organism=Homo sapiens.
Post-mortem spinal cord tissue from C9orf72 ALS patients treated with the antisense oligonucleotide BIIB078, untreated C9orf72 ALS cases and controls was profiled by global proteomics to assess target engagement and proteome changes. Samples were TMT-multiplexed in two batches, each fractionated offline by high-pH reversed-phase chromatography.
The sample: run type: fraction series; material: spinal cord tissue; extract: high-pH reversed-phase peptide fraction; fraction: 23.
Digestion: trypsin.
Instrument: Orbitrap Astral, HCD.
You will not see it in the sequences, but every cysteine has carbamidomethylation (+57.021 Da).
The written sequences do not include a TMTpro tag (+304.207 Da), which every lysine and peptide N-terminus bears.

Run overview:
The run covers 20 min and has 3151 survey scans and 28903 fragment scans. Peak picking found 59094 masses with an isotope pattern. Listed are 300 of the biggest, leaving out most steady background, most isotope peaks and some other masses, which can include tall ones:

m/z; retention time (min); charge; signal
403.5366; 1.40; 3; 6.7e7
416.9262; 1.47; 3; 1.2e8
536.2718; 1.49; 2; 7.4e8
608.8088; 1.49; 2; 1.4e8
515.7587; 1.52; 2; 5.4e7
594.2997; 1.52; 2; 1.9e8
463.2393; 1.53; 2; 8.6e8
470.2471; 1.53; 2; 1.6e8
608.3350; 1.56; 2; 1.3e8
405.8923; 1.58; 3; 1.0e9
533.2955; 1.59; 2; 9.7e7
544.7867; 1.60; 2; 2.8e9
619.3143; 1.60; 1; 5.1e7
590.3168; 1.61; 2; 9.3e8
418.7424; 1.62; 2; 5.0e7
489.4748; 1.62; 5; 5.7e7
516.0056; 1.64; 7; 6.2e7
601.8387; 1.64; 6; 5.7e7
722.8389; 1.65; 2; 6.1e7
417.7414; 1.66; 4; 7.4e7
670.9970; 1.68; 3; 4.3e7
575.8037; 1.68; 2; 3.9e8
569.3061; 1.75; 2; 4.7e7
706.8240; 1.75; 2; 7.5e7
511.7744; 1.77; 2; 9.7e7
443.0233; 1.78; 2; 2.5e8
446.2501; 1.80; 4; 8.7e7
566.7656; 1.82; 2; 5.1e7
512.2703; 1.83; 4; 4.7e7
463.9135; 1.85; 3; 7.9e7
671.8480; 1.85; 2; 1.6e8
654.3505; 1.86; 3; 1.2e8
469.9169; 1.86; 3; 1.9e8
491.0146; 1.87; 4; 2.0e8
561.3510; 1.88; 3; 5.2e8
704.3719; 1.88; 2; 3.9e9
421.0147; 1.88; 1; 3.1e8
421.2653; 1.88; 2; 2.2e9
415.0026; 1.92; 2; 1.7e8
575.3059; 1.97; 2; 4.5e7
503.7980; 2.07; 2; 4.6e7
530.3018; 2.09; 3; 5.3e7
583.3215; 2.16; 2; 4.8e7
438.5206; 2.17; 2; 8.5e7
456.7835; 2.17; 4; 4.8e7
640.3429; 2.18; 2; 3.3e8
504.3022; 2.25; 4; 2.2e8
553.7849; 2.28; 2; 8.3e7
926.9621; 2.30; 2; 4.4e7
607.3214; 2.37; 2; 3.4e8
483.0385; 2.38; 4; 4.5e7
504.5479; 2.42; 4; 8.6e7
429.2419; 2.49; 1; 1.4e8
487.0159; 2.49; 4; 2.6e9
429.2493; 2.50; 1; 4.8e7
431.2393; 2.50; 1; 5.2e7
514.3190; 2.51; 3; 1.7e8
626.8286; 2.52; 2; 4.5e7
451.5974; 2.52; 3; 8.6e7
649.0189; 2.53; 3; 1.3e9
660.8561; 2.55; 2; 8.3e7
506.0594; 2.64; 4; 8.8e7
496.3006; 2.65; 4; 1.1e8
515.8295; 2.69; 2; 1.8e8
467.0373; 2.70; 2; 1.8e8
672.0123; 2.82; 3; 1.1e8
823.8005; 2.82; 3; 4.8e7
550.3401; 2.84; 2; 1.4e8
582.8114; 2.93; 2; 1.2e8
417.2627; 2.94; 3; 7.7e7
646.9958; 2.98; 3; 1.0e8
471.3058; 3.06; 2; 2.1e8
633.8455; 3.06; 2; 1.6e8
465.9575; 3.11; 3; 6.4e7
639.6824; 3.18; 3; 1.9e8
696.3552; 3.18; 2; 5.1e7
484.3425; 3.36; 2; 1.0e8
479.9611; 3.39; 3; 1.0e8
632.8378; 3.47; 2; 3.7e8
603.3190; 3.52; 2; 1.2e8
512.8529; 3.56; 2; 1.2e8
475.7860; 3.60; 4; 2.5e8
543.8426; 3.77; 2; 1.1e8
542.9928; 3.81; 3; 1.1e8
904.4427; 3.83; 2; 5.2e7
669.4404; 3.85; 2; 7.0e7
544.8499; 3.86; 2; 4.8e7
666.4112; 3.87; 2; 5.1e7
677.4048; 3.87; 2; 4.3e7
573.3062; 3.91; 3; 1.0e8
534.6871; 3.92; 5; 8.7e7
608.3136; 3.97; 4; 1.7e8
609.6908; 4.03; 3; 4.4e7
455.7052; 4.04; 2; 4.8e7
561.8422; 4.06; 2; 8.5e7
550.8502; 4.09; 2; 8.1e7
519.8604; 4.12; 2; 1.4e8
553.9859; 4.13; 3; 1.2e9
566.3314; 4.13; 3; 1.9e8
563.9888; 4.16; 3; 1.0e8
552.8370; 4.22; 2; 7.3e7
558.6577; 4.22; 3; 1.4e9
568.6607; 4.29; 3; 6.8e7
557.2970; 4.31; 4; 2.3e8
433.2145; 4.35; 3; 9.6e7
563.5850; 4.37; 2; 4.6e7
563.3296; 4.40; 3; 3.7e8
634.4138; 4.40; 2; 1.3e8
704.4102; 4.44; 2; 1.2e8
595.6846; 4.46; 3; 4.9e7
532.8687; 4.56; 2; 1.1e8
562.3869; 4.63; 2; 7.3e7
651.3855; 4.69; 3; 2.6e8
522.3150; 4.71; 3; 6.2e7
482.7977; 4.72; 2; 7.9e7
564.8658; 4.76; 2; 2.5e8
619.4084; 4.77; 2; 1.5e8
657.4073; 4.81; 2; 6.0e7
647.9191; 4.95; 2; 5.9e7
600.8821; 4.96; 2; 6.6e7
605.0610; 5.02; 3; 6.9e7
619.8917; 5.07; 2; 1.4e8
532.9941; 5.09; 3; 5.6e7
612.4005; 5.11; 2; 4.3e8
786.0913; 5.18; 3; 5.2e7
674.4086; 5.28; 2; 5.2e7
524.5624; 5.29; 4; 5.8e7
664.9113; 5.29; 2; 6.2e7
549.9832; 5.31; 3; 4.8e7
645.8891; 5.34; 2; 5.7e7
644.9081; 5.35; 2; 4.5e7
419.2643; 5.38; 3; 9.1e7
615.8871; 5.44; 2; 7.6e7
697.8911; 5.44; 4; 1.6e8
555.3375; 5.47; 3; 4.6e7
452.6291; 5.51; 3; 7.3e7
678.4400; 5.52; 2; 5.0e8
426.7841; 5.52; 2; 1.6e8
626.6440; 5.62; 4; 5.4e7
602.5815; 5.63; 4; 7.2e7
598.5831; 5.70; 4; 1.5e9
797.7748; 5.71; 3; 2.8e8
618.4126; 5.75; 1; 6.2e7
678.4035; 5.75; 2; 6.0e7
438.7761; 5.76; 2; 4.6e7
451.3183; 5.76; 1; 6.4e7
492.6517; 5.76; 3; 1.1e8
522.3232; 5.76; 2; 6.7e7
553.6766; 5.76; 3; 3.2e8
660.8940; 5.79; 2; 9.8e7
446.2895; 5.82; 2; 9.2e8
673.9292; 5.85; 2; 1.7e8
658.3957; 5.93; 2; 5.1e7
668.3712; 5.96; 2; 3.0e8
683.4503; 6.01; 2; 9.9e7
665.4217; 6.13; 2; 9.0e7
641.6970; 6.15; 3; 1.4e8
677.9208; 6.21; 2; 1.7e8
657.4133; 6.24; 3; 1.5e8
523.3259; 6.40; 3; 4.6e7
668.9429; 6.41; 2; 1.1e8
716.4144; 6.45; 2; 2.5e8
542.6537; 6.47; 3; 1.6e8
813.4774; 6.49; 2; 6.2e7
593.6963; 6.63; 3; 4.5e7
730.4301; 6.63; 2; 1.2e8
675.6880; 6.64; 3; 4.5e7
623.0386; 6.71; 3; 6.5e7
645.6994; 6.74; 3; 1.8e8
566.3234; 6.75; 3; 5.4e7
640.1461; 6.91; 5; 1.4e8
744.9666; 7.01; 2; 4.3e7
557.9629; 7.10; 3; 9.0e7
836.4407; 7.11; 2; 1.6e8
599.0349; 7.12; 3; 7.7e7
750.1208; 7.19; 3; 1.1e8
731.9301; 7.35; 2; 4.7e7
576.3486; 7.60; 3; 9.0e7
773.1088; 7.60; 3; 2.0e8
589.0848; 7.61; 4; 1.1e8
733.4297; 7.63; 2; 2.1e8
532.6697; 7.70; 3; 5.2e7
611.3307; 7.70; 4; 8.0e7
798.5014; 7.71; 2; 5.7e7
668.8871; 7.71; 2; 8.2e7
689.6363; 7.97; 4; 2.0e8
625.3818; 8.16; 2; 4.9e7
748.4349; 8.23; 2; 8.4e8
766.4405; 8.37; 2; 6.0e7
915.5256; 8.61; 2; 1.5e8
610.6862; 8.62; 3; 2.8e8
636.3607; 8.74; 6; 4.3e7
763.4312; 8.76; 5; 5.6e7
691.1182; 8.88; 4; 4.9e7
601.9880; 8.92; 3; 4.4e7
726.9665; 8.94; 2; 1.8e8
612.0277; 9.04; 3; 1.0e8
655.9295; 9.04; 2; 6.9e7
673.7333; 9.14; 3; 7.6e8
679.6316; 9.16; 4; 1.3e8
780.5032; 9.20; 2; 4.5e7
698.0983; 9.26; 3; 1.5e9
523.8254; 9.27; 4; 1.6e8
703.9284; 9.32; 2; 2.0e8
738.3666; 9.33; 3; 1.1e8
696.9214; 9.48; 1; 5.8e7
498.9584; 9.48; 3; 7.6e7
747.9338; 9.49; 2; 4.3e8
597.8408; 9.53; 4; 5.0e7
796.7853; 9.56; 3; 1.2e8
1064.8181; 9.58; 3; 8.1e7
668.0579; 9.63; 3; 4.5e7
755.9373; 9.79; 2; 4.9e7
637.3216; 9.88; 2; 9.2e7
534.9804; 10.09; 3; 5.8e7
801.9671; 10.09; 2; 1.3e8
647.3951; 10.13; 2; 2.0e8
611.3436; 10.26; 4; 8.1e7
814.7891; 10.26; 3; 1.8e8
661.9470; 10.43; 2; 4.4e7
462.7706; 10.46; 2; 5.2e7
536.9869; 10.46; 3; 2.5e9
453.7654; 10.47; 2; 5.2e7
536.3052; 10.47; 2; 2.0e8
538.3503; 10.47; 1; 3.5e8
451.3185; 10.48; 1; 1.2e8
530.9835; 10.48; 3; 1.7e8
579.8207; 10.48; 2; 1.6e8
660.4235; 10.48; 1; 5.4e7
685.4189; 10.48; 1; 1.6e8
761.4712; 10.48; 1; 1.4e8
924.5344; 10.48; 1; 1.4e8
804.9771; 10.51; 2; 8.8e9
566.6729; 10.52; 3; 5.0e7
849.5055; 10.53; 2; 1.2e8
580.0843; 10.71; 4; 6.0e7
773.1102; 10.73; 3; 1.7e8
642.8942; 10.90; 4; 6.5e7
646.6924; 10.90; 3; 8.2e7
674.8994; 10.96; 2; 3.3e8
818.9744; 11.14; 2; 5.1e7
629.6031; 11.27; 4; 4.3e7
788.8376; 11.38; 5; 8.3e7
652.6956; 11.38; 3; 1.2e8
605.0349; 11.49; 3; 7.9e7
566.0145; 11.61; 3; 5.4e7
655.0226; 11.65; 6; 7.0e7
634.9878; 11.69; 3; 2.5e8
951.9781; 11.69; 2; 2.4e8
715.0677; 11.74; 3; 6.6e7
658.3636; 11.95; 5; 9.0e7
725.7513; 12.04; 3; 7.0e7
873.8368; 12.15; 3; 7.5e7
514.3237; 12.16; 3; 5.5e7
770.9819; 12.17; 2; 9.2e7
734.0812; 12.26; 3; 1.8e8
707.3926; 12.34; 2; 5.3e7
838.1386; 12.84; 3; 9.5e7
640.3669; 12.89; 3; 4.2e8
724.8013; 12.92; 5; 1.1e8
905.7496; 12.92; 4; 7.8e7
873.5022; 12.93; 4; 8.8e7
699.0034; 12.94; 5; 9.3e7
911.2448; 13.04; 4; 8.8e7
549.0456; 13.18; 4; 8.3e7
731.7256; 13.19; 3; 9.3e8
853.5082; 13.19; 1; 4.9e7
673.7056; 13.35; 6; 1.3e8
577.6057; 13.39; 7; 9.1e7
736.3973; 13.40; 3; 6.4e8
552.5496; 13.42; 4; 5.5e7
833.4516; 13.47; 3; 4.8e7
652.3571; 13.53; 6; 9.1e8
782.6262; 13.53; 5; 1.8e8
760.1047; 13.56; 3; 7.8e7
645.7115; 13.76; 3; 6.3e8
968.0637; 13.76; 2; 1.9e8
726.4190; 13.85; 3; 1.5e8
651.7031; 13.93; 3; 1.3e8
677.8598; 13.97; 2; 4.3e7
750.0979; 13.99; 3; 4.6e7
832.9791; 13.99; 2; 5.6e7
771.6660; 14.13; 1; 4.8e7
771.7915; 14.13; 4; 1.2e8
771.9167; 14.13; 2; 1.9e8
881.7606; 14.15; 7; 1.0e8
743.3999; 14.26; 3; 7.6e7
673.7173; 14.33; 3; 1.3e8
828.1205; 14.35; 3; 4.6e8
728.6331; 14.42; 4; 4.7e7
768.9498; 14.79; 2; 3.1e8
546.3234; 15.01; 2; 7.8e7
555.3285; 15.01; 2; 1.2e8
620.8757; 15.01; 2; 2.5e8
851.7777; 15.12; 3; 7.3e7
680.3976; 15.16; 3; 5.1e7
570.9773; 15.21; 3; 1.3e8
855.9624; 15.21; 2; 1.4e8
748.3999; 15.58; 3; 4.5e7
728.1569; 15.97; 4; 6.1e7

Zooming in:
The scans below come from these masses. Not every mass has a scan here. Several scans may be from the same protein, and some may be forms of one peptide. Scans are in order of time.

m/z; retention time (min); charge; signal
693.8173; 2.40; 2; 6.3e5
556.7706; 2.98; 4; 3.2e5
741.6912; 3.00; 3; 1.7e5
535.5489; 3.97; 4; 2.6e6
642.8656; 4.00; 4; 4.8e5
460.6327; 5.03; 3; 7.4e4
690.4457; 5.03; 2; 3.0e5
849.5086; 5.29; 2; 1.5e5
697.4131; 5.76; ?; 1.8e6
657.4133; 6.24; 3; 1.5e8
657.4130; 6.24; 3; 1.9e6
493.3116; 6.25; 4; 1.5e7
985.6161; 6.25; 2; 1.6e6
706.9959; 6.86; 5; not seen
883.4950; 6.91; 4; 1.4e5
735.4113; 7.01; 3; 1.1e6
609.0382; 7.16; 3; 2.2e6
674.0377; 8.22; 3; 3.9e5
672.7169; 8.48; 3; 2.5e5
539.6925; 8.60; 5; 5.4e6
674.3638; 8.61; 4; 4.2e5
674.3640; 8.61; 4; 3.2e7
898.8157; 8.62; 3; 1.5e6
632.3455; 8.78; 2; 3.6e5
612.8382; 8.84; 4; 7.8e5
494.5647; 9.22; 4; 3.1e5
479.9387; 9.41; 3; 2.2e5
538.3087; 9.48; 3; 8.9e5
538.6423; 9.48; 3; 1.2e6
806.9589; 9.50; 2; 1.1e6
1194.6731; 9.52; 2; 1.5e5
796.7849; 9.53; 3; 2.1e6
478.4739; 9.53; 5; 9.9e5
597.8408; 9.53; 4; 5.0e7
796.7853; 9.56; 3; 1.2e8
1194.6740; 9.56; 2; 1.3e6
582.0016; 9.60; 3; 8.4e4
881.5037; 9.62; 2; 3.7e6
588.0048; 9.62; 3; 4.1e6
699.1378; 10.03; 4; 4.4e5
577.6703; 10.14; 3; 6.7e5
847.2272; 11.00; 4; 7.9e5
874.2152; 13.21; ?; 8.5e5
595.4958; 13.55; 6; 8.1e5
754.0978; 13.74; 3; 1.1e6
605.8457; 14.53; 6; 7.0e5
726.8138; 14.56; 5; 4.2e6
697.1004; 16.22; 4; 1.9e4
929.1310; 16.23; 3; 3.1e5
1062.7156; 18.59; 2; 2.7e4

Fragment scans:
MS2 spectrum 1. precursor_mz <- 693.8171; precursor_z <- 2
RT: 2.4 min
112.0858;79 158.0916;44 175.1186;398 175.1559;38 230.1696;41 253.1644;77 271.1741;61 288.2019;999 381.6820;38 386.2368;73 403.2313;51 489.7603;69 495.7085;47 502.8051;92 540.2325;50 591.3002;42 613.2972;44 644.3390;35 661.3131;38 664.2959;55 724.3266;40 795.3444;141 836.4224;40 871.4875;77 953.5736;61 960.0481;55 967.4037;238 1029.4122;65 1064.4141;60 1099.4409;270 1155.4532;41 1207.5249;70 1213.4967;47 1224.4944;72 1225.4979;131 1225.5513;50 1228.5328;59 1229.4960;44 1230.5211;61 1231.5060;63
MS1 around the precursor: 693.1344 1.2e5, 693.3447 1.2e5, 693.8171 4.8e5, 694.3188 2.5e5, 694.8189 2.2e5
Top candidate: DGDCTMDIR
Match confidence: 99%
Source protein: Profilin-2 (PFN2, P35080)
Ions assigned: 112.0858 (immonium R-NH3); 158.0916 (y1-NH3); 175.1186 (y1); 271.1741 (y2-NH3); 288.2019 (y2); 403.2313 (y3); 795.3444 (y6); 967.4037 (y8); 1099.4409 (b7)

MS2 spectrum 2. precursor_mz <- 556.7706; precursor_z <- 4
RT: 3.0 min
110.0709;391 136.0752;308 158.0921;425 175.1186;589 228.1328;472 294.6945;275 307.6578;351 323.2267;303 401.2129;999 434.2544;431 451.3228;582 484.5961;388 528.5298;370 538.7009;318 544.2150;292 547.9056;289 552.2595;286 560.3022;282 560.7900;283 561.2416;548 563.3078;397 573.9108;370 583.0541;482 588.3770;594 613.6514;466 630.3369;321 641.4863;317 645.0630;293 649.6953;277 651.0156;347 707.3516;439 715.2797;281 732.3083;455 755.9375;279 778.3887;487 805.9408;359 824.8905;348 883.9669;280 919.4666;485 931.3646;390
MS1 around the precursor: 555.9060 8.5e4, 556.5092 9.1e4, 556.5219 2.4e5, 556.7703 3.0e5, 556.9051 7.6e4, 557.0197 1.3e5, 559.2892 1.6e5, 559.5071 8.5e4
Top candidate: EESGARIN[Deamidated]ISEGNCPER at M+1
Match confidence: 90%
Source protein: Poly(rC)-binding protein 1 (PCBP1, Q15365) (or a close relative)
Ions assigned: 158.0921 (y1-NH3); 175.1186 (y1); 401.2129 (y3); 434.2544 (b1); 544.2150 (y4-NH3); 552.2595 (precursor-NH3(4+)); 561.2416 (y4); 707.3516 (b4); 715.2797 (y6-NH3); 732.3083 (y6); 778.3887 (b5)

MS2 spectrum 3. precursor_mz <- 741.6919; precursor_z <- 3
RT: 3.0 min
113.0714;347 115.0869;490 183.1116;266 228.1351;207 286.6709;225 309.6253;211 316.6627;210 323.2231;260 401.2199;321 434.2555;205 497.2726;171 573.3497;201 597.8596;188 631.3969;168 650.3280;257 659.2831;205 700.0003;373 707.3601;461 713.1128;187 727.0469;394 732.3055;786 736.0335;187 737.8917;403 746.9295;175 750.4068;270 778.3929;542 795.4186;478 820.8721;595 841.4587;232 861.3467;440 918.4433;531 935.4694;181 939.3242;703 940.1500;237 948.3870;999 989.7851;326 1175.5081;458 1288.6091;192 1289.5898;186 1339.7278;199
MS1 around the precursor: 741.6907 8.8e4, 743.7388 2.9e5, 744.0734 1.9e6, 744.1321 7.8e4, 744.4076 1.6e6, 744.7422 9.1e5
Top candidate: EESGAR[Deamidated]INISEGNCPER
Match confidence: 90%
Source protein: Poly(rC)-binding protein 1 (PCBP1, Q15365) (or a close relative)
Ions assigned: 401.2199 (y3); 434.2555 (b1); 650.3280 (b3); 707.3601 (b4); 732.3055 (y6); 778.3929 (b5); 861.3467 (y7); 918.4433 (b6-NH3); 935.4694 (b6); 948.3870 (y8); 1175.5081 (y10); 1288.6091 (y11)

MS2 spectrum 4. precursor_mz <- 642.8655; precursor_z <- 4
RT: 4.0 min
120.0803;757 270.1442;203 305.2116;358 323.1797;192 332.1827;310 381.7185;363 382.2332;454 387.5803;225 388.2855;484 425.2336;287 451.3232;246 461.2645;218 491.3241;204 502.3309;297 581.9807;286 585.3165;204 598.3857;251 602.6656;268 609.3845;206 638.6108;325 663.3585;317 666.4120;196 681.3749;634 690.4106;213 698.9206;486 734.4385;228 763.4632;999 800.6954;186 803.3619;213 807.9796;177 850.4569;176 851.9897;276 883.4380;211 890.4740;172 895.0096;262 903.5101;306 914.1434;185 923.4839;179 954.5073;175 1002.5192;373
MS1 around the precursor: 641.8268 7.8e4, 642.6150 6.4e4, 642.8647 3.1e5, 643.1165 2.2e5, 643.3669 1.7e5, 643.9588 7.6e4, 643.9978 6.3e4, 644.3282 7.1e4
Top candidate: SSTTVSSFANSKPGSAK
Match confidence: 99%
Source protein: Cullin-4B (CUL4B, Q13620)
Ions assigned: 120.0803 (immonium F); 382.2332 (y5(2+)); 451.3232 (y1); 461.2645 (b2-H2O); 598.3857 (y6(2+)); 609.3845 (y3); 638.6108 (precursor-NH3(4+)); 663.3585 (b4-H2O); 666.4120 (y4); 681.3749 (b4); 690.4106 (y8-NH3(2+)); 698.9206 (y8(2+)); 734.4385 (y9(2+)); 763.4632 (y5); 807.9796 (y10(2+)); 895.0096 (y12(2+)); 903.5101 (b12(2+)); 954.5073 (b7)

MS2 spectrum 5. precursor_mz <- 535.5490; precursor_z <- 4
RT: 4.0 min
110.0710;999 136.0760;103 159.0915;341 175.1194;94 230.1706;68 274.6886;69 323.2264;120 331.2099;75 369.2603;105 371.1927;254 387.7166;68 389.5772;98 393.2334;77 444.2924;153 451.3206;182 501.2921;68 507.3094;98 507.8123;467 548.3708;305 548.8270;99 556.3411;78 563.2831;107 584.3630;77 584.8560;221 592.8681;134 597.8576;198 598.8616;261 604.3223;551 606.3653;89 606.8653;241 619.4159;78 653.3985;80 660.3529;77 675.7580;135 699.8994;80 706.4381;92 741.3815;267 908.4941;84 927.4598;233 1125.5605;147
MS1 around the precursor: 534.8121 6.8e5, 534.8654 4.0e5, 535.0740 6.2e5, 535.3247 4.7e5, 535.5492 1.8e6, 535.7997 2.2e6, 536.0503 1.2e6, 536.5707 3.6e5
Top candidate: KYNPTWHCIVGR
Match confidence: 99%
Source protein: Dynein light chain 1, cytoplasmic (DYNLL1, P63167) (or a close relative)
Ions assigned: 110.0710 (immonium H); 136.0760 (immonium Y); 159.0915 (immonium W); 175.1194 (y1); 331.2099 (y3); 369.2603 (b1(2+)); 371.1927 (y6(2+)); 444.2924 (y4); 507.8123 (b3(2+)); 556.3411 (b4(2+)); 563.2831 (y9(2+)); 597.8576 (b5-H2O(2+)); 604.3223 (y5); 606.8653 (b5(2+)); 699.8994 (b6(2+)); 741.3815 (y6); 927.4598 (y7); 1125.5605 (y9)

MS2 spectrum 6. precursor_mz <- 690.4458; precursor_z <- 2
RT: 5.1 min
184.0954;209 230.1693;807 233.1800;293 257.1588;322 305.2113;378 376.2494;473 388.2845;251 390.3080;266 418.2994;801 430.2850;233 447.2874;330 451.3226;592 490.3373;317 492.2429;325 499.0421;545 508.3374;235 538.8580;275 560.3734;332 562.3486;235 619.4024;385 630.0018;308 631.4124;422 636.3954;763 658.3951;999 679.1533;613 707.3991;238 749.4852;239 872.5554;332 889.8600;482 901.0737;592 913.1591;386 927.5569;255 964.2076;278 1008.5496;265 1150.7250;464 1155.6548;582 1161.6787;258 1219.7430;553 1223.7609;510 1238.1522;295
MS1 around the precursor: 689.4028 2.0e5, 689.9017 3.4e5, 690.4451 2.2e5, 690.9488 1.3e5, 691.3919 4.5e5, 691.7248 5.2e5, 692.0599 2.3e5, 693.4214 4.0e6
Top candidate: AALAIQGK
Match confidence: 98%
Source protein: Purkinje cell protein 4-like protein 1 (PCP4L1, A6NKN8)
Ions assigned: 376.2494 (b1); 447.2874 (b2); 451.3226 (y1); 508.3374 (y2); 560.3734 (b3); 631.4124 (b4); 636.3954 (y3); 749.4852 (y4); 872.5554 (b6)

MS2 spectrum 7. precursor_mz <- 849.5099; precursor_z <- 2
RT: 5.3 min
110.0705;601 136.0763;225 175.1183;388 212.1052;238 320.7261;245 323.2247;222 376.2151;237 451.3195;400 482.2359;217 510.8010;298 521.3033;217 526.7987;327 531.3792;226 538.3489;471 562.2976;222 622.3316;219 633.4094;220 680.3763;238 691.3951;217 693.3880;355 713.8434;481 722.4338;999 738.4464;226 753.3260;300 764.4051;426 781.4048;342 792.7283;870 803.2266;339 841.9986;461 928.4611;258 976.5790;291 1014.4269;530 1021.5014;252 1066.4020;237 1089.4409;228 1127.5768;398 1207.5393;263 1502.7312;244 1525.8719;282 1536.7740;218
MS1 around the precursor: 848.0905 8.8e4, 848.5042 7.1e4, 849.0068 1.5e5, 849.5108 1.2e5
Top candidate: unknown

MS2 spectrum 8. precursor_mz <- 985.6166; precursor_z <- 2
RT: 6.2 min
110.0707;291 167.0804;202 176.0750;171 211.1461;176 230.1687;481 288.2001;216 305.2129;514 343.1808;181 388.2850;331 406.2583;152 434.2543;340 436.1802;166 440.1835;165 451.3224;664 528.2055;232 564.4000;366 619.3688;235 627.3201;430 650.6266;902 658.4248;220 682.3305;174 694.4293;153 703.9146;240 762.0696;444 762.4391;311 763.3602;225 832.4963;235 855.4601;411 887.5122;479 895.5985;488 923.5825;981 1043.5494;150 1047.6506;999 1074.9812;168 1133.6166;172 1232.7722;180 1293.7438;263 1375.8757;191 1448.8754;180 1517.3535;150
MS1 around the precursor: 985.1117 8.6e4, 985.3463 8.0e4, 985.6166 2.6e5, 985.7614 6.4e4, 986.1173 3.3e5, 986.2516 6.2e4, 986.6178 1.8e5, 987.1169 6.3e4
Top candidate: EGKPCIIIK
Match confidence: 99%
Source protein: Sodium/potassium-transporting ATPase subunit beta-1 (ATP1B1, P05026)
Ions assigned: 305.2129 (tag ion); 406.2583 (a1); 434.2543 (b1); 451.3224 (y1); 564.4000 (y2); 703.9146 (b7(2+)); 923.5825 (b3); 1047.6506 (y6); 1293.7438 (b6)

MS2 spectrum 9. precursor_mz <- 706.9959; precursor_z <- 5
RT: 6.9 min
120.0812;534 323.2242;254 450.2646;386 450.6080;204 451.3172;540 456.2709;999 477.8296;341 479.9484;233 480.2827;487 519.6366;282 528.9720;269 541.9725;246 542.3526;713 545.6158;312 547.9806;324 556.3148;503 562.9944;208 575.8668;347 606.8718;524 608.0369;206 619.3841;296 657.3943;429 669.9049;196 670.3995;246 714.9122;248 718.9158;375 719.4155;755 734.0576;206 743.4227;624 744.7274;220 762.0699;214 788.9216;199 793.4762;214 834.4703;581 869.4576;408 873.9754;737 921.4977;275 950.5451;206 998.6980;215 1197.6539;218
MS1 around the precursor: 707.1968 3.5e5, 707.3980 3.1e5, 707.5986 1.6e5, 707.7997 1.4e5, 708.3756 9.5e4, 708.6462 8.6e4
Top candidate: KLYHSEAFTVNFGDTEEAKK
Match confidence: 99%
Source protein: Alpha-1-antitrypsin (SERPINA1, P01009)
Ions assigned: 120.0812 (immonium F); 451.3172 (y1); 456.2709 (b6(3+)); 477.8296 (y3(2+)); 479.9484 (b7(3+)); 528.9720 (b8(3+)); 542.3526 (y4(2+)); 575.8668 (b4(2+)); 606.8718 (y5(2+)); 619.3841 (b5(2+)); 657.3943 (y6(2+)); 714.9122 (y7(2+)); 719.4155 (b7(2+)); 743.4227 (y8(2+)); 834.4703 (b9-H2O(2+)); 873.9754 (y10(2+))

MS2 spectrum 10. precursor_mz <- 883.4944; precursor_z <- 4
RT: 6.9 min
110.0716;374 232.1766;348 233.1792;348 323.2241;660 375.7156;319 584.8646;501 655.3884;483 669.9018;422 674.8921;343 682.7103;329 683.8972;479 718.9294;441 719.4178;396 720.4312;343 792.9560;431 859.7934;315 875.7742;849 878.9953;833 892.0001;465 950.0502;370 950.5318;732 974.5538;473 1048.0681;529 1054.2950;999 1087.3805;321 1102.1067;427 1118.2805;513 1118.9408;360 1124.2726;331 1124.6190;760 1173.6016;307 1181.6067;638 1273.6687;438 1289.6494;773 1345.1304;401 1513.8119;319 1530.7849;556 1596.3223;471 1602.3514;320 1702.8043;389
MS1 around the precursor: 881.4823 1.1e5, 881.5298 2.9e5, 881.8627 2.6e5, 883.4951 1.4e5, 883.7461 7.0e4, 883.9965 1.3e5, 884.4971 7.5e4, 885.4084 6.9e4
Top candidate: KLYHSEAFTVNFGDTEEAKK
Match confidence: 90%
Source protein: Alpha-1-antitrypsin (SERPINA1, P01009)
Ions assigned: 110.0716 (immonium H); 674.8921 (b6-H2O(2+)); 682.7103 (b12(3+)); 683.8972 (b6(2+)); 719.4178 (b7(2+)); 792.9560 (b8(2+)); 878.9953 (precursor-H2O(4+)); 950.0502 (b11(2+))

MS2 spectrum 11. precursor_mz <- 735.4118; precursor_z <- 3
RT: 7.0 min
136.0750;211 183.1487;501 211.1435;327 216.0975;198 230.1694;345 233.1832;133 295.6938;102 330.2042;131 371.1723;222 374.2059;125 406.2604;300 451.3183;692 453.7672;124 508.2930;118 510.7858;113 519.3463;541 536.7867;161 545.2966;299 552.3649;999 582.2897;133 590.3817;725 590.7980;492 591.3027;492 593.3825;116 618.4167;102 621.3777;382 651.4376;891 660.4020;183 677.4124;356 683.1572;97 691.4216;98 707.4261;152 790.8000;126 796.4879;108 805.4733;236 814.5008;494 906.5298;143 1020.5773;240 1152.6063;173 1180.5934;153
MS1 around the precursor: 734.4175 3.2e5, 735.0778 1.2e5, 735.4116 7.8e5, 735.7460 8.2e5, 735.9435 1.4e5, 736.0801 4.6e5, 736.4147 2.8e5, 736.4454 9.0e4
Top candidate: TIASQTNCPLYVTK
Match confidence: 99%
Source protein: Dihydropyrimidinase-related protein 3 (DPYSL3, Q14195)
Ions assigned: 136.0750 (immonium Y); 183.1487 (internal PL-CO); 211.1435 (internal PL); 216.0975 (internal SQ); 371.1723 (internal CPL); 374.2059 (internal PLY); 406.2604 (b1); 451.3183 (y1); 519.3463 (b2); 552.3649 (y2); 590.3817 (b3); 651.4376 (y3); 677.4124 (b4); 796.4879 (y4-H2O); 805.4733 (b5); 814.5008 (y4); 906.5298 (b6); 1020.5773 (b7); 1152.6063 (a8); 1180.5934 (b8)

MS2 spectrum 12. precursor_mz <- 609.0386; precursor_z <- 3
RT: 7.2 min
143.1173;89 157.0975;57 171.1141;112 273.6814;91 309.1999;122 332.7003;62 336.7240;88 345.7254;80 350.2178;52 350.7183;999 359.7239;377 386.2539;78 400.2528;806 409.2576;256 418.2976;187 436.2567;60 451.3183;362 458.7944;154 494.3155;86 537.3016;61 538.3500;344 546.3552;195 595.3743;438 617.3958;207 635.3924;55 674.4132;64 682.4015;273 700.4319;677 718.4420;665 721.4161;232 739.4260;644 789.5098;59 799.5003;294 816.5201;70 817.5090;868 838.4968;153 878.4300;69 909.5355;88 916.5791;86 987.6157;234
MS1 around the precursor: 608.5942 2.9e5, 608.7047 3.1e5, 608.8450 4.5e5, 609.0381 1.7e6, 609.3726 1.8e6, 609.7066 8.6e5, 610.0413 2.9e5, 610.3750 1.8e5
Top candidate: LQATVVAVGSGSK
Match confidence: 99%
Source protein: 10 kDa heat shock protein, mitochondrial (HSPE1, P61604)
Ions assigned: 143.1173 (internal VA-CO); 157.0975 (internal VG); 171.1141 (internal VA); 332.7003 (y4-H2O(2+)); 418.2976 (b1); 451.3183 (y1); 538.3500 (y2); 546.3552 (b2); 595.3743 (y3); 617.3958 (b3); 682.4015 (y4); 700.4319 (b4-H2O); 718.4420 (b4); 721.4161 (y5-H2O); 739.4260 (y5); 789.5098 (a5); 799.5003 (b5-H2O); 817.5090 (b5); 838.4968 (y6); 909.5355 (y7); 916.5791 (b6); 987.6157 (b7)

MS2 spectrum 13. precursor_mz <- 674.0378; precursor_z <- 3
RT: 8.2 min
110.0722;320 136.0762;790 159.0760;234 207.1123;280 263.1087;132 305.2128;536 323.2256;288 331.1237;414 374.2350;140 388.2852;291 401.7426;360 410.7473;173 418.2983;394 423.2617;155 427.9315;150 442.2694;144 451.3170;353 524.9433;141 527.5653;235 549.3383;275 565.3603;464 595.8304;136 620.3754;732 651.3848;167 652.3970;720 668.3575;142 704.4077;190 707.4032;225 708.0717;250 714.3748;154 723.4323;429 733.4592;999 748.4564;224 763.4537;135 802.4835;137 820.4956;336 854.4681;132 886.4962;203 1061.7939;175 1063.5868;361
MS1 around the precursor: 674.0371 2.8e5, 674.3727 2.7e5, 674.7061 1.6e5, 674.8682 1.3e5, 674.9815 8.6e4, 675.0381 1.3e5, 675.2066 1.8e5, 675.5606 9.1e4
Top candidate: IMAISAGDAYASNK
Match confidence: 99%
Source protein: Plakophilin-2 (PKP2, Q99959)
Ions assigned: 136.0762 (immonium Y); 159.0760 (internal SA); 305.2128 (tag ion); 331.1237 (internal SAGD); 418.2983 (b1); 451.3170 (y1); 549.3383 (b2); 565.3603 (y2); 620.3754 (b3); 652.3970 (y3); 668.3575 (precursor-NH3(3+)); 723.4323 (y4); 733.4592 (b4); 802.4835 (b5-H2O); 820.4956 (b5); 886.4962 (y5); 1063.5868 (b8)

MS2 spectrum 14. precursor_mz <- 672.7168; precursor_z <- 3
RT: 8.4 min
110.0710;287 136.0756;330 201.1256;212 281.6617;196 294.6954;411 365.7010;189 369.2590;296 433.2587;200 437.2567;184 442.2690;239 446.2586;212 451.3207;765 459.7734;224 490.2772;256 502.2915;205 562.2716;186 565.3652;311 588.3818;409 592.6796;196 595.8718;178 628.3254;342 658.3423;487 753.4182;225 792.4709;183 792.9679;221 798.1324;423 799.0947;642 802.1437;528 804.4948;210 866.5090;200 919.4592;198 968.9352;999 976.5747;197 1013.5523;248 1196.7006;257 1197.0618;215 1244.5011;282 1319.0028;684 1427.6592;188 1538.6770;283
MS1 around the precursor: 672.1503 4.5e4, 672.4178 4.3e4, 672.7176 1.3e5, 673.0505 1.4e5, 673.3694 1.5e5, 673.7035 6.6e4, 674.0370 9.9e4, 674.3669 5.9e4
Top candidate: FLGVTNTIDYHK
Match confidence: 90%
Source protein: Bifunctional heparan sulfate N-deacetylase/N-sulfotransferase 1 (NDST1, P52848)
Ions assigned: 110.0710 (immonium H); 136.0756 (immonium Y); 294.6954 (y2(2+)); 451.3207 (y1); 490.2772 (y5(2+)); 565.3652 (b2); 588.3818 (y2); 804.4948 (b5-H2O)

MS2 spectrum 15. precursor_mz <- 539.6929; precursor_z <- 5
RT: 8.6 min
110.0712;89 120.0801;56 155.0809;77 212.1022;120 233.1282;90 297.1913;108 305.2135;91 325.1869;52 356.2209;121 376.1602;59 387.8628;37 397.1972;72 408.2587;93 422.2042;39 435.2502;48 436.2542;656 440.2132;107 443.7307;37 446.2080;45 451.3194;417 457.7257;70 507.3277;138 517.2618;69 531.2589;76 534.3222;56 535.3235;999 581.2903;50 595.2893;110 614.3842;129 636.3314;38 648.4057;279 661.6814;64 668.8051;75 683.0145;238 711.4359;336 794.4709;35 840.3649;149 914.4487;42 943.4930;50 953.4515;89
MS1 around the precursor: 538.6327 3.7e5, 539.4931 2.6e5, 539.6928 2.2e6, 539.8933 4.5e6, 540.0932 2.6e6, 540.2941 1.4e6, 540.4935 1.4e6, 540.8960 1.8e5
Top candidate: MVIPGGIDVHTHFQM[Oxidation]PYK
Match confidence: 90%
Source protein: Dihydropyrimidinase-related protein 3 (DPYSL3, Q14195)
Ions assigned: 110.0712 (immonium H); 120.0801 (immonium F); 155.0809 (internal PG); 212.1022 (internal PGG); 305.2135 (tag ion); 325.1869 (internal IPGG); 356.2209 (y3(2+)); 408.2587 (a1); 436.2542 (b1); 440.2132 (internal PGGID); 451.3194 (y1); 507.3277 (a2); 535.3235 (b2); 614.3842 (y2); 648.4057 (b3); 683.0145 (y15(3+)); 711.4359 (y3); 794.4709 (y4-CH4SO)

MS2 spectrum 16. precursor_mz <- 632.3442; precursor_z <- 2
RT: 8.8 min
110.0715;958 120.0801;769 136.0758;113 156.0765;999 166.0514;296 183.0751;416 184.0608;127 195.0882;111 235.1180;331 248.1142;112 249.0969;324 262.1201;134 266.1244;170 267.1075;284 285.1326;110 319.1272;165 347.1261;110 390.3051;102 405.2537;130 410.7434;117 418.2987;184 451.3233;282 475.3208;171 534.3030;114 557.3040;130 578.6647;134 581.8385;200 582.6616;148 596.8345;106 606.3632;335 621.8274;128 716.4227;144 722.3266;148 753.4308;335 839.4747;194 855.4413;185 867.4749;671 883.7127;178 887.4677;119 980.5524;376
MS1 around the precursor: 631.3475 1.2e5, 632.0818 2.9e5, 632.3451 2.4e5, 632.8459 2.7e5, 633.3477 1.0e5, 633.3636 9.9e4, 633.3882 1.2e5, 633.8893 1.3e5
Top candidate: LGMFNIQH
Match confidence: 99%
Source protein: Alpha-1-antitrypsin (SERPINA1, P01009)
Ions assigned: 110.0715 (immonium H); 120.0801 (immonium F); 156.0765 (y1); 262.1201 (internal FN); 266.1244 (y2-H2O); 267.1075 (y2-NH3); 390.3051 (a1); 418.2987 (b1); 475.3208 (b2); 606.3632 (b3); 753.4308 (b4); 839.4747 (a5); 867.4749 (b5); 980.5524 (b6)

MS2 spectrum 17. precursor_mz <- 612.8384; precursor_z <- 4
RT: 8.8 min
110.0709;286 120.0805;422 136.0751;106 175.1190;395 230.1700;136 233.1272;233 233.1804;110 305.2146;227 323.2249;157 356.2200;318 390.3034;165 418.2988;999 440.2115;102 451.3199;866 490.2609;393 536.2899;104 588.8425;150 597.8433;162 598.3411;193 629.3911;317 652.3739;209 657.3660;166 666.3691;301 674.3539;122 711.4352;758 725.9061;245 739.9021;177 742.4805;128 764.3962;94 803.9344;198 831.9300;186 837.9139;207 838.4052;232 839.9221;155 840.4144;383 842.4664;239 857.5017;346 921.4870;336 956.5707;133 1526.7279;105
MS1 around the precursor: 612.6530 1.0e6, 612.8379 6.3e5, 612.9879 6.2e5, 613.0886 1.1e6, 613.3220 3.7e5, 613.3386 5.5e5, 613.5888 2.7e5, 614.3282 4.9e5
Against scan 15, the neutral mass is about 246.10 Da lighter. Shared peaks include that scan's y1, y3 and y3(2+).
Top candidate: IPGGIDVHTHFQMPYK
Match confidence: 99%
Source protein: Dihydropyrimidinase-related protein 3 (DPYSL3, Q14195)
Ions assigned: 110.0709 (immonium H); 120.0805 (immonium F); 136.0751 (immonium Y); 305.2146 (tag ion); 356.2200 (y3(2+)); 390.3034 (a1); 418.2988 (b1); 440.2115 (internal PGGID); 451.3199 (y1); 536.2899 (b12(3+)); 588.8425 (b9-H2O(2+)); 597.8433 (b9(2+)); 598.3411 (b9(2+) iso1); 629.3911 (b4); 657.3660 (b10-H2O(2+)); 666.3691 (b10(2+)); 711.4352 (y3); 739.9021 (b11(2+)); 742.4805 (b5); 803.9344 (b12(2+)); 842.4664 (y4); 857.5017 (b6); 956.5707 (b7)

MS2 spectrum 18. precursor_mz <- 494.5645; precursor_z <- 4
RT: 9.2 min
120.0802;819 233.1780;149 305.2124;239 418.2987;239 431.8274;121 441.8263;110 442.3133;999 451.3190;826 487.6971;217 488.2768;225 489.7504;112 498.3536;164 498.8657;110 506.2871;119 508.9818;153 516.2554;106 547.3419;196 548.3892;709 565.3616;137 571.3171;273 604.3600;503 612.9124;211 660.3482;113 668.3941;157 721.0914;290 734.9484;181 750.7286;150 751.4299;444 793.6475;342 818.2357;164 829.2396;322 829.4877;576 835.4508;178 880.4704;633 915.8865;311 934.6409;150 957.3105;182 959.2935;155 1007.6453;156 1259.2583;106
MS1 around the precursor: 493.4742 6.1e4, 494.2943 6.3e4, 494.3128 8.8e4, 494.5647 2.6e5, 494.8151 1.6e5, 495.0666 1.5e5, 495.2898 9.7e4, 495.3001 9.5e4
Top candidate: IEGFEVLKK
Match confidence: 99%
Source protein: Protein phosphatase 1 regulatory subunit 7 (PPP1R7, Q15435)
Ions assigned: 120.0802 (immonium F); 305.2124 (tag ion); 418.2987 (b1); 442.3133 (y2(2+)); 451.3190 (y1); 547.3419 (b2); 548.3892 (y4(2+)); 604.3600 (b3); 612.9124 (y5(2+)); 751.4299 (b4); 880.4704 (b5)

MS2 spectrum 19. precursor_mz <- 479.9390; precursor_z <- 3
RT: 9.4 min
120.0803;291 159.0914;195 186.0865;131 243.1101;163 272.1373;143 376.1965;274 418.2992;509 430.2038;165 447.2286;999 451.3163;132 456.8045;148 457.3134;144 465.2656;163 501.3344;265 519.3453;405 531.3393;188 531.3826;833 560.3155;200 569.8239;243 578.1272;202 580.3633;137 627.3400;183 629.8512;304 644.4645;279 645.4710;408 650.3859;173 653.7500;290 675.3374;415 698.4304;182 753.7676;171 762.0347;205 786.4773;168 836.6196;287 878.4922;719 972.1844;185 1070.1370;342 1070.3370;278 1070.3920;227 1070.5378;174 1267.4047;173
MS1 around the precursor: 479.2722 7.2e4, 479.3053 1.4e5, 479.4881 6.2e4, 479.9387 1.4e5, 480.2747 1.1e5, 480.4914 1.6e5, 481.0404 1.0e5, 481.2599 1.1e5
Top candidate: LTMLDIASNR
Match confidence: 99%
Source protein: Protein phosphatase 1 regulatory subunit 7 (PPP1R7, Q15435)
Ions assigned: 272.1373 (y2-NH3); 376.1965 (y3); 418.2992 (b1); 430.2038 (y4-NH3); 447.2286 (y4); 501.3344 (b2-H2O); 519.3453 (b2); 560.3155 (y5); 650.3859 (b3); 675.3374 (y6); 878.4922 (b5)

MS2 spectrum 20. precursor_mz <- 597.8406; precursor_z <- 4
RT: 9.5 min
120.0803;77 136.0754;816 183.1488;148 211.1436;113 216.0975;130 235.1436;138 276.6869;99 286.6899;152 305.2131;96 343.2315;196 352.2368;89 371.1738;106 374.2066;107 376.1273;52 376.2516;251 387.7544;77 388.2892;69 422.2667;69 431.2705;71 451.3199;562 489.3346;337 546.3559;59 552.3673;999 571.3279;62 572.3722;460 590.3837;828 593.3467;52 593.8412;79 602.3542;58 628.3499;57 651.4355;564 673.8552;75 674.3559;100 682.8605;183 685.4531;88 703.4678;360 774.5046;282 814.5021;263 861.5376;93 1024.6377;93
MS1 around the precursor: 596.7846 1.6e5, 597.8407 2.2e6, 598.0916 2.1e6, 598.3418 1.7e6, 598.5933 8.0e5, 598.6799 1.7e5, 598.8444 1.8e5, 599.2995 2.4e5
Compared with scan 11, the neutral mass is about 184.12 Da heavier. Shared peaks include scan 11's y1, y2, y3 and y4. Moved by the same mass: that scan's b1 to 590.3837 (b3 here), b2 to 703.4678 (b4 here), b3 to 774.5046 (b5 here), b4 to 861.5376 (b6 here).
Top candidate: AITIASQTNCPLYVTK
Match confidence: 99%
Source protein: Dihydropyrimidinase-related protein 3 (DPYSL3, Q14195)
Ions assigned: 136.0754 (immonium Y); 183.1488 (internal PL-CO); 211.1436 (internal PL); 216.0975 (internal SQ); 276.6869 (y2(2+)); 305.2131 (tag ion); 371.1738 (internal CPL); 374.2066 (internal PLY); 376.1273 (internal TNC); 376.2516 (b1); 451.3199 (y1); 489.3346 (b2); 552.3673 (y2); 572.3722 (b3-H2O); 590.3837 (b3); 651.4355 (y3); 685.4531 (b4-H2O); 703.4678 (b4); 774.5046 (b5); 814.5021 (y4); 861.5376 (b6); 1024.6377 (y6)

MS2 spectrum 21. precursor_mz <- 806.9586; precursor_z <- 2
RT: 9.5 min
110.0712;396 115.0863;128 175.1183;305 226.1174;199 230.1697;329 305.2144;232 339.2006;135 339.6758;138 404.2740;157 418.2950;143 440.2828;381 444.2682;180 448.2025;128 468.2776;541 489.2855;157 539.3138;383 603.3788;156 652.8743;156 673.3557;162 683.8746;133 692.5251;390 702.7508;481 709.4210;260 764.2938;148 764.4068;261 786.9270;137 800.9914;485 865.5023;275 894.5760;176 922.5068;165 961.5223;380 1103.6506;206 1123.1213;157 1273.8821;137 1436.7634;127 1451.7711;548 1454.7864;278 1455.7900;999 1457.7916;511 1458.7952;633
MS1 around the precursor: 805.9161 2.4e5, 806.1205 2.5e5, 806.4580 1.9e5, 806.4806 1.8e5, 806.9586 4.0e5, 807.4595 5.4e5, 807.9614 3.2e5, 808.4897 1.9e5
Top candidate: YAIGVGLAFQNR
Match confidence: 99%
Source protein: Integrin alpha-X (ITGAX, P20702)
Ions assigned: 175.1183 (y1); 305.2144 (tag ion); 440.2828 (a1); 468.2776 (b1); 539.3138 (b2); 709.4210 (b4); 865.5023 (b6); 961.5223 (y9)

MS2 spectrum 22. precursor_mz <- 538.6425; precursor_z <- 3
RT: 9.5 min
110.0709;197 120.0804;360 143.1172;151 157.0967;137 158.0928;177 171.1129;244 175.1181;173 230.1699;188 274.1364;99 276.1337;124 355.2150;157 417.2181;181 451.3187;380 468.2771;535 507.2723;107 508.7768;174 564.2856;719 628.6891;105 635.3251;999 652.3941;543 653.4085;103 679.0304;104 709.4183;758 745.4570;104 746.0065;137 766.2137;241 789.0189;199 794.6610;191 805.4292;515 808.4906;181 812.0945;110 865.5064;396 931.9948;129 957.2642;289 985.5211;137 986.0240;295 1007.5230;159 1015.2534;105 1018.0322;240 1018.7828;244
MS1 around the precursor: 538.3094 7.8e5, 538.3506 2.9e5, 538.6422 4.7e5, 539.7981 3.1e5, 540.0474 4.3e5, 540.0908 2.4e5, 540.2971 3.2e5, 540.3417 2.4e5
Top candidate: YAIGVGLAFQNR at M+1
Match confidence: 99%
Source protein: Integrin alpha-X (ITGAX, P20702)
Ions assigned: 120.0804 (immonium F); 143.1172 (internal IG-CO); 157.0967 (internal GV); 158.0928 (y1-NH3); 171.1129 (internal IG); 175.1181 (y1); 274.1364 (y4-NH3(2+)); 276.1337 (internal FQ); 417.2181 (y3); 468.2771 (b1); 564.2856 (y4); 635.3251 (y5); 652.3941 (b3); 709.4183 (b4); 805.4292 (y7); 808.4906 (b5); 865.5064 (b6)

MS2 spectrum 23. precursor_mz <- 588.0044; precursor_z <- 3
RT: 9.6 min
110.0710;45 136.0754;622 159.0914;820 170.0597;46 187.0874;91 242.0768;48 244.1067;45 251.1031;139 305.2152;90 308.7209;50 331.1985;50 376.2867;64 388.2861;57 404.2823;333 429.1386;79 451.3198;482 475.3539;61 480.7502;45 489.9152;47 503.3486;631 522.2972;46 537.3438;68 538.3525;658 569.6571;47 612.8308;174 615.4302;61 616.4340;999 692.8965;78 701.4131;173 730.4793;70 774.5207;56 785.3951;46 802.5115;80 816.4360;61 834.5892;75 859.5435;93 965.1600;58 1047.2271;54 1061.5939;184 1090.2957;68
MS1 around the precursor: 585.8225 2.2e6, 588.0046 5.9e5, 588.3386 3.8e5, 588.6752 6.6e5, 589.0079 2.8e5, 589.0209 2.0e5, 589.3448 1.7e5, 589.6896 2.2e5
Top candidate: VVLWGSDYSK
Match confidence: 99%
Source protein: Echinoderm microtubule-associated protein-like 2 (EML2, O95834)
Ions assigned: 136.0754 (immonium Y); 159.0914 (immonium W); 244.1067 (internal WG); 251.1031 (internal YS); 305.2152 (tag ion); 376.2867 (a1); 404.2823 (b1); 451.3198 (y1); 475.3539 (a2); 480.7502 (y6(2+)); 503.3486 (b2); 538.3525 (y2); 616.4340 (b3); 701.4131 (y3); 774.5207 (a4); 802.5115 (b4); 816.4360 (y4); 859.5435 (b5); 1061.5939 (b7)

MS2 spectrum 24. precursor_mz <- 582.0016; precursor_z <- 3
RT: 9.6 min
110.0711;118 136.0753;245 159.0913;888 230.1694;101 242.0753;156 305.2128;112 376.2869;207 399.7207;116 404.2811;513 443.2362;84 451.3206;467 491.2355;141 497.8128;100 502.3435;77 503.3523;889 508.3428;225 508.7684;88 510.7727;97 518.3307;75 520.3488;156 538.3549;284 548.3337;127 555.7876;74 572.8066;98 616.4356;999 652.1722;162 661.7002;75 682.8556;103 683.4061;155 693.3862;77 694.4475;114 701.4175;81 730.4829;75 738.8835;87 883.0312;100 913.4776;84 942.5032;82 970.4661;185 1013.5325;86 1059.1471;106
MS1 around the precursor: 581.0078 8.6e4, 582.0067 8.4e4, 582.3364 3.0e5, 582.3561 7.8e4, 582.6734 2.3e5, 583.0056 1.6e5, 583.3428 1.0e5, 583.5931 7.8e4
Top candidate: unassigned

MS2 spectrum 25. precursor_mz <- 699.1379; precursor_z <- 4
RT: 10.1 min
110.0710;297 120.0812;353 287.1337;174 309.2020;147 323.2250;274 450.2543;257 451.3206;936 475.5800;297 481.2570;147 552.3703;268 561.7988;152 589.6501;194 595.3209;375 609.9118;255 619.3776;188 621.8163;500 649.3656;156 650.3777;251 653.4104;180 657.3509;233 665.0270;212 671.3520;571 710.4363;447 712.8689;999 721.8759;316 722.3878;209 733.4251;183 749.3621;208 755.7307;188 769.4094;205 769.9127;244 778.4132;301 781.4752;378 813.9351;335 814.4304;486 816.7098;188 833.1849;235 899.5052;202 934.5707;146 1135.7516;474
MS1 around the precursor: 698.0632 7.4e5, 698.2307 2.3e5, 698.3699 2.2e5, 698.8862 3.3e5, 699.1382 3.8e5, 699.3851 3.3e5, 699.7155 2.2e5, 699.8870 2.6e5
Top candidate: CLAIHPDMVTIATGQVAGTTK at M+1
Match confidence: 99%
Source protein: Echinoderm microtubule-associated protein-like 2 (EML2, O95834)
Ions assigned: 110.0710 (immonium H); 287.1337 (internal TGQ); 450.2543 (b5(2+)); 451.3206 (y1); 552.3703 (y2); 621.8163 (b8(2+)); 649.3656 (b3); 653.4104 (y3); 671.3520 (b9(2+)); 710.4363 (y4); 712.8689 (b10-H2O(2+)); 721.8759 (b10(2+)); 769.4094 (b11-H2O(2+)); 769.9127 (b11-H2O(2+) iso1); 778.4132 (b11(2+)); 781.4752 (y5); 813.9351 (b12(2+)); 814.4304 (b12(2+) iso1); 899.5052 (b5)

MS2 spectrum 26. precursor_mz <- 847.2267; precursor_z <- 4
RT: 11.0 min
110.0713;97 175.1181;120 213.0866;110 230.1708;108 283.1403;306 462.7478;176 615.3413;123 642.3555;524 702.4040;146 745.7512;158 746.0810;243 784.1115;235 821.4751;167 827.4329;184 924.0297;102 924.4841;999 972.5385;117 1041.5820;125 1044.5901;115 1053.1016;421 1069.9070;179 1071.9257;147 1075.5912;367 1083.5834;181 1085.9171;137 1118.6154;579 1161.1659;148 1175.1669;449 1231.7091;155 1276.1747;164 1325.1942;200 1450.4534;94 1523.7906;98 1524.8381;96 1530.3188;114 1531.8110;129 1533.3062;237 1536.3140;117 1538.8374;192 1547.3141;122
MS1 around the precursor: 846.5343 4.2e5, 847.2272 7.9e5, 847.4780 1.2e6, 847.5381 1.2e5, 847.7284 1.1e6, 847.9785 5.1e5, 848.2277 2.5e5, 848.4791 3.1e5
Top candidate: KVQQELSRPGMLEMLLPGQPEAVAR
Match confidence: 90%
Source protein: Glutathione synthetase (GSS, P48637)
Ions assigned: 175.1181 (y1); 283.1403 (internal PGQ); 462.7478 (y9(2+)); 642.3555 (y6); 702.4040 (b13(3+)); 746.0810 (b14(3+)); 821.4751 (b16(3+)); 827.4329 (y8); 924.4841 (y9); 1044.5901 (b13-NH3(2+)); 1053.1016 (b13(2+)); 1118.6154 (b14(2+)); 1175.1669 (b15(2+)); 1231.7091 (b16(2+)); 1325.1942 (y24(2+))

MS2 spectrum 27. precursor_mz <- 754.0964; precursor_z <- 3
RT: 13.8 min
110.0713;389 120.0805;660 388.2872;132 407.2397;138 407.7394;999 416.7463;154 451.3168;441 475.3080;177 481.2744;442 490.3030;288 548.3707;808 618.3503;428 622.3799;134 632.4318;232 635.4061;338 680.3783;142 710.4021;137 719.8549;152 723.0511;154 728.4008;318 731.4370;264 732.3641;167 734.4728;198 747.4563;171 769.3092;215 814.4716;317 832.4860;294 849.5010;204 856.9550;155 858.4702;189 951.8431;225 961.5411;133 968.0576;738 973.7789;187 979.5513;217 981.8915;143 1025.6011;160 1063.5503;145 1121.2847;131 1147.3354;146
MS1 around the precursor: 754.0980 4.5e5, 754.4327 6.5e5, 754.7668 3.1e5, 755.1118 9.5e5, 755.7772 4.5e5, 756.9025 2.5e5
Top candidate: GGAQITFLATFDVSPK
Match confidence: 99%
Source protein: Integrin alpha-X (ITGAX, P20702)
Ions assigned: 120.0805 (immonium F); 416.7463 (y5-NH3(2+)); 451.3168 (y1); 548.3707 (y2); 618.3503 (b4); 635.4061 (y3); 731.4370 (b5); 734.4728 (y4); 814.4716 (b6-H2O); 832.4860 (b6); 849.5010 (y5); 961.5411 (b7-H2O); 979.5513 (b7)

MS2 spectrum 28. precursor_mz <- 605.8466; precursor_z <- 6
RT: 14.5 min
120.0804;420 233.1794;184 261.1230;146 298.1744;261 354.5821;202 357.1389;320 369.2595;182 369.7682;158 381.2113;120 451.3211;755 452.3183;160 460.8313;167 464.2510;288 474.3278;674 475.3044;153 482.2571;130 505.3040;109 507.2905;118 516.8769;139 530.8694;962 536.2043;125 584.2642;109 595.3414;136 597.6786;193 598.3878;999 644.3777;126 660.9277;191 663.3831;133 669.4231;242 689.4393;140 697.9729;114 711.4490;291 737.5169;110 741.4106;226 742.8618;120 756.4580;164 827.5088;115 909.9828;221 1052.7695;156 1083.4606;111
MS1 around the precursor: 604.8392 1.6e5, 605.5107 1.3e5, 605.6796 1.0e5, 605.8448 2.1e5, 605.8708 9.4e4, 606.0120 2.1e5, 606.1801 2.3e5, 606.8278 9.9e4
Top candidate: KPLLPYTPGSDVAGVIEAVGDNASAFK at M+1
Match confidence: 90%
Source protein: Quinone oxidoreductase (CRYZ, Q08257)
Ions assigned: 120.0804 (immonium F); 261.1230 (internal PY); 357.1389 (internal PGSD); 369.2595 (b1(2+)); 451.3211 (y1); 474.3278 (b3(2+)); 530.8694 (b4(2+)); 598.3878 (y2); 660.9277 (b6(2+)); 669.4231 (y3); 711.4490 (b7(2+)); 737.5169 (b1); 756.4580 (y4)

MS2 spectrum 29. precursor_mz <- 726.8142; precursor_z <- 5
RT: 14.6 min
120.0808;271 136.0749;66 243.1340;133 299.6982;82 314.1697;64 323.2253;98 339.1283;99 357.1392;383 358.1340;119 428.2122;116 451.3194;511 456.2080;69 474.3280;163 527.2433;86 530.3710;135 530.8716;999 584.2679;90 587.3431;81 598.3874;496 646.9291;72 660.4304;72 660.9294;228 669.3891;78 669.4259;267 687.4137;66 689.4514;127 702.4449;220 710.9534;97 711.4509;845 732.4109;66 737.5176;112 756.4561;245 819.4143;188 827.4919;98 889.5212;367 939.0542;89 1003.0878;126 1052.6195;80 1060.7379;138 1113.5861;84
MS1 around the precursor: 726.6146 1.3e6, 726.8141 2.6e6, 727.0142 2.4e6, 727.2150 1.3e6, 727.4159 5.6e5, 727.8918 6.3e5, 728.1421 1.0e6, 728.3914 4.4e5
Top candidate: KPLLPYTPGSDVAGVIEAVGDNASAFK at M+1
Match confidence: 99%
Source protein: Quinone oxidoreductase (CRYZ, Q08257)
Ions assigned: 120.0808 (immonium F); 136.0749 (immonium Y); 243.1340 (internal IE); 299.6982 (y2(2+)); 314.1697 (internal IEA); 357.1392 (internal PGSD); 358.1340 (internal GDNA); 451.3194 (y1); 456.2080 (internal PGSDV); 474.3280 (b3(2+)); 527.2433 (internal PGSDVA); 530.8716 (b4(2+)); 598.3874 (y2); 660.9294 (b6(2+)); 669.4259 (y3); 702.4449 (b7-H2O(2+)); 711.4509 (b7(2+)); 737.5176 (b1); 756.4561 (y4); 827.4919 (y5); 889.5212 (b11(2+)); 939.0542 (b12(2+)); 1003.0878 (b14(2+)); 1052.6195 (b15(2+)); 1060.7379 (b4); 1113.5861 (y8)

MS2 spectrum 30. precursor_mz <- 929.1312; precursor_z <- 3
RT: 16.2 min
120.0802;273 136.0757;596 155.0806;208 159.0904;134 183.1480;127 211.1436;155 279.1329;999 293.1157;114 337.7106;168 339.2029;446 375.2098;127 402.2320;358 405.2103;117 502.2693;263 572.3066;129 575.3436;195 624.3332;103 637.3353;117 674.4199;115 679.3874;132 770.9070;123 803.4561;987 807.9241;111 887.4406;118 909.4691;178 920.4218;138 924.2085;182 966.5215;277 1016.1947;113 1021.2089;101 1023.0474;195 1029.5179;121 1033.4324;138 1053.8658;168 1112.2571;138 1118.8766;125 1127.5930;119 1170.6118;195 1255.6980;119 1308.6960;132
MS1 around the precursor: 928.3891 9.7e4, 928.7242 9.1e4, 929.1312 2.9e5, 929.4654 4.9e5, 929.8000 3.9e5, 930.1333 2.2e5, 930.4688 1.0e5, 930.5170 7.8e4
Top candidate: VGNVEYFGLGNSPGFPLQYYPY
Match confidence: 90%
Source protein: Sodium/potassium-transporting ATPase subunit beta-1 (ATP1B1, P05026)
Ions assigned: 120.0802 (immonium F); 136.0757 (immonium Y); 155.0806 (internal PG); 183.1480 (internal PL-CO); 211.1436 (internal PL); 279.1329 (y2); 339.2029 (internal PLQ); 405.2103 (internal LQY); 502.2693 (internal PLQY); 575.3436 (b3); 674.4199 (b4); 803.4561 (b5); 966.5215 (b6); 1170.6118 (b8)

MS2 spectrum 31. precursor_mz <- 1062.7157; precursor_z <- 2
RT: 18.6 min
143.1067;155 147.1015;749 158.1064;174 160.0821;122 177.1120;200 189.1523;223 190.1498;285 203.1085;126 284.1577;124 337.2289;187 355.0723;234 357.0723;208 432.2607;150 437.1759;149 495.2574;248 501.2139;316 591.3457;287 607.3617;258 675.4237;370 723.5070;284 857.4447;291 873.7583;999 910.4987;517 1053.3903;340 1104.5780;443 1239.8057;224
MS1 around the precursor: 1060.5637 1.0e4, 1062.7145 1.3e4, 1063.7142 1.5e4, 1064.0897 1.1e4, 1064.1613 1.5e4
Top candidate: no reliable match

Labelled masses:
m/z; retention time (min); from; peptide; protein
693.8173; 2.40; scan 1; DGDCTMDIR; PFN2
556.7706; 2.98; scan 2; EESGARIN[Deamidated]ISEGNCPER at M+1; PCBP1 (or a close relative)
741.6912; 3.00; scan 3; EESGAR[Deamidated]INISEGNCPER; PCBP1 (or a close relative)
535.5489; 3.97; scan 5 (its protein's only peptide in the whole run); KYNPTWHCIVGR; DYNLL1 (or a close relative) (rests on one peptide)
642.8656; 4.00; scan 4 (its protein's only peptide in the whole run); SSTTVSSFANSKPGSAK; CUL4B (rests on one peptide)
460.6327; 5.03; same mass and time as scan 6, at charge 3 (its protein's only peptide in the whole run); AALAIQGK; PCP4L1 (rests on one peptide)
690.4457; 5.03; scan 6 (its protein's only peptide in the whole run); AALAIQGK; PCP4L1 (rests on one peptide)
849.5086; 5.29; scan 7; unknown; -
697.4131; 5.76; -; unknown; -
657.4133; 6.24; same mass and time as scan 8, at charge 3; EGKPCIIIK; ATP1B1
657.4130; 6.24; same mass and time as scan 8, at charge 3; EGKPCIIIK; ATP1B1
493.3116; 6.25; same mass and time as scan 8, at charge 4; EGKPCIIIK; ATP1B1
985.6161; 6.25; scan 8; EGKPCIIIK; ATP1B1
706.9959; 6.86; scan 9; KLYHSEAFTVNFGDTEEAKK; SERPINA1
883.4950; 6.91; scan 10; KLYHSEAFTVNFGDTEEAKK; SERPINA1
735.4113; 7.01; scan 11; TIASQTNCPLYVTK; DPYSL3
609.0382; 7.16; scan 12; LQATVVAVGSGSK; HSPE1
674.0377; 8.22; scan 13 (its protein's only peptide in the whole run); IMAISAGDAYASNK; PKP2 (rests on one peptide)
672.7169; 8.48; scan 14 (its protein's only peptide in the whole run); FLGVTNTIDYHK; NDST1 (rests on one peptide)
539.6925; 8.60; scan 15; MVIPGGIDVHTHFQM[Oxidation]PYK; DPYSL3
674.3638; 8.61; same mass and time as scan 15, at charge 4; MVIPGGIDVHTHFQM[Oxidation]PYK; DPYSL3
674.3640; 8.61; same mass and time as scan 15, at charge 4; MVIPGGIDVHTHFQM[Oxidation]PYK; DPYSL3
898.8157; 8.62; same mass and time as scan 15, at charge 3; MVIPGGIDVHTHFQM[Oxidation]PYK; DPYSL3
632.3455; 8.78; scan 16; LGMFNIQH; SERPINA1
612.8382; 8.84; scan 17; IPGGIDVHTHFQMPYK; DPYSL3
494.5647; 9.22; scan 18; IEGFEVLKK; PPP1R7
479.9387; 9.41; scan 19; LTMLDIASNR; PPP1R7
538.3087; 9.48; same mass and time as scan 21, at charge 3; YAIGVGLAFQNR; ITGAX
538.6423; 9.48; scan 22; YAIGVGLAFQNR at M+1; ITGAX
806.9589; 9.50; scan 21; YAIGVGLAFQNR; ITGAX
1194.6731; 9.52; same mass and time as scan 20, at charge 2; AITIASQTNCPLYVTK; DPYSL3
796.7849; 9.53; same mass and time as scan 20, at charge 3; AITIASQTNCPLYVTK; DPYSL3
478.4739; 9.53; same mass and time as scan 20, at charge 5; AITIASQTNCPLYVTK; DPYSL3
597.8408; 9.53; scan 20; AITIASQTNCPLYVTK; DPYSL3
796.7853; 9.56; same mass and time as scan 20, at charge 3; AITIASQTNCPLYVTK; DPYSL3
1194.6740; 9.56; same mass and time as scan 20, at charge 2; AITIASQTNCPLYVTK; DPYSL3
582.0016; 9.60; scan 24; unknown; -
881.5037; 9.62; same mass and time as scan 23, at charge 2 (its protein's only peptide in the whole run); VVLWGSDYSK; EML2 (rests on one peptide)
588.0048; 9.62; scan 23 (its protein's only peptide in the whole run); VVLWGSDYSK; EML2 (rests on one peptide)
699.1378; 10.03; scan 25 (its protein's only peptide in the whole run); CLAIHPDMVTIATGQVAGTTK at M+1; EML2 (rests on one peptide)
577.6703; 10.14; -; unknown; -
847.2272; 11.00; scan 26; KVQQELSRPGMLEMLLPGQPEAVAR; GSS
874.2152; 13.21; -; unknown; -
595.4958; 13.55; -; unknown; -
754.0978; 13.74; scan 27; GGAQITFLATFDVSPK; ITGAX
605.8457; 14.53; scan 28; KPLLPYTPGSDVAGVIEAVGDNASAFK at M+1; CRYZ
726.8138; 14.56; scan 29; KPLLPYTPGSDVAGVIEAVGDNASAFK at M+1; CRYZ
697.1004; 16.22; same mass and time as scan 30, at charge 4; VGNVEYFGLGNSPGFPLQYYPY; ATP1B1
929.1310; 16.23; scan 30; VGNVEYFGLGNSPGFPLQYYPY; ATP1B1
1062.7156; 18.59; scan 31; unknown; -

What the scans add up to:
- Scans 8 and 30: 2 peptides of Sodium/potassium-transporting ATPase subunit beta-1 (ATP1B1, P05026). These scans cover residues 171-179 and 224-245 of its 303 residues.
- Scans 9, 10 and 16: 2 peptides of Alpha-1-antitrypsin (SERPINA1, P01009). These scans cover residues 160-179 and 248-255 of its 418 residues.
- Scans 11, 15, 17 and 20: 4 peptides of Dihydropyrimidinase-related protein 3 (DPYSL3, Q14195). These scans cover residues 64-81 and 239-254 of its 570 residues.
- Scans 18 and 19: 2 peptides of Protein phosphatase 1 regulatory subunit 7 (PPP1R7, Q15435). These scans cover residues 91-99 and 276-285 of its 360 residues.
- Scans 21, 22 and 27: 2 peptides of Integrin alpha-X (ITGAX, P20702). These scans cover residues 284-295 and 872-887 of its 1163 residues.
- Scans 23 and 25: 2 peptides of Echinoderm microtubule-associated protein-like 2 (EML2, O95834). These scans cover residues 110-130 and 318-327 of its 649 residues.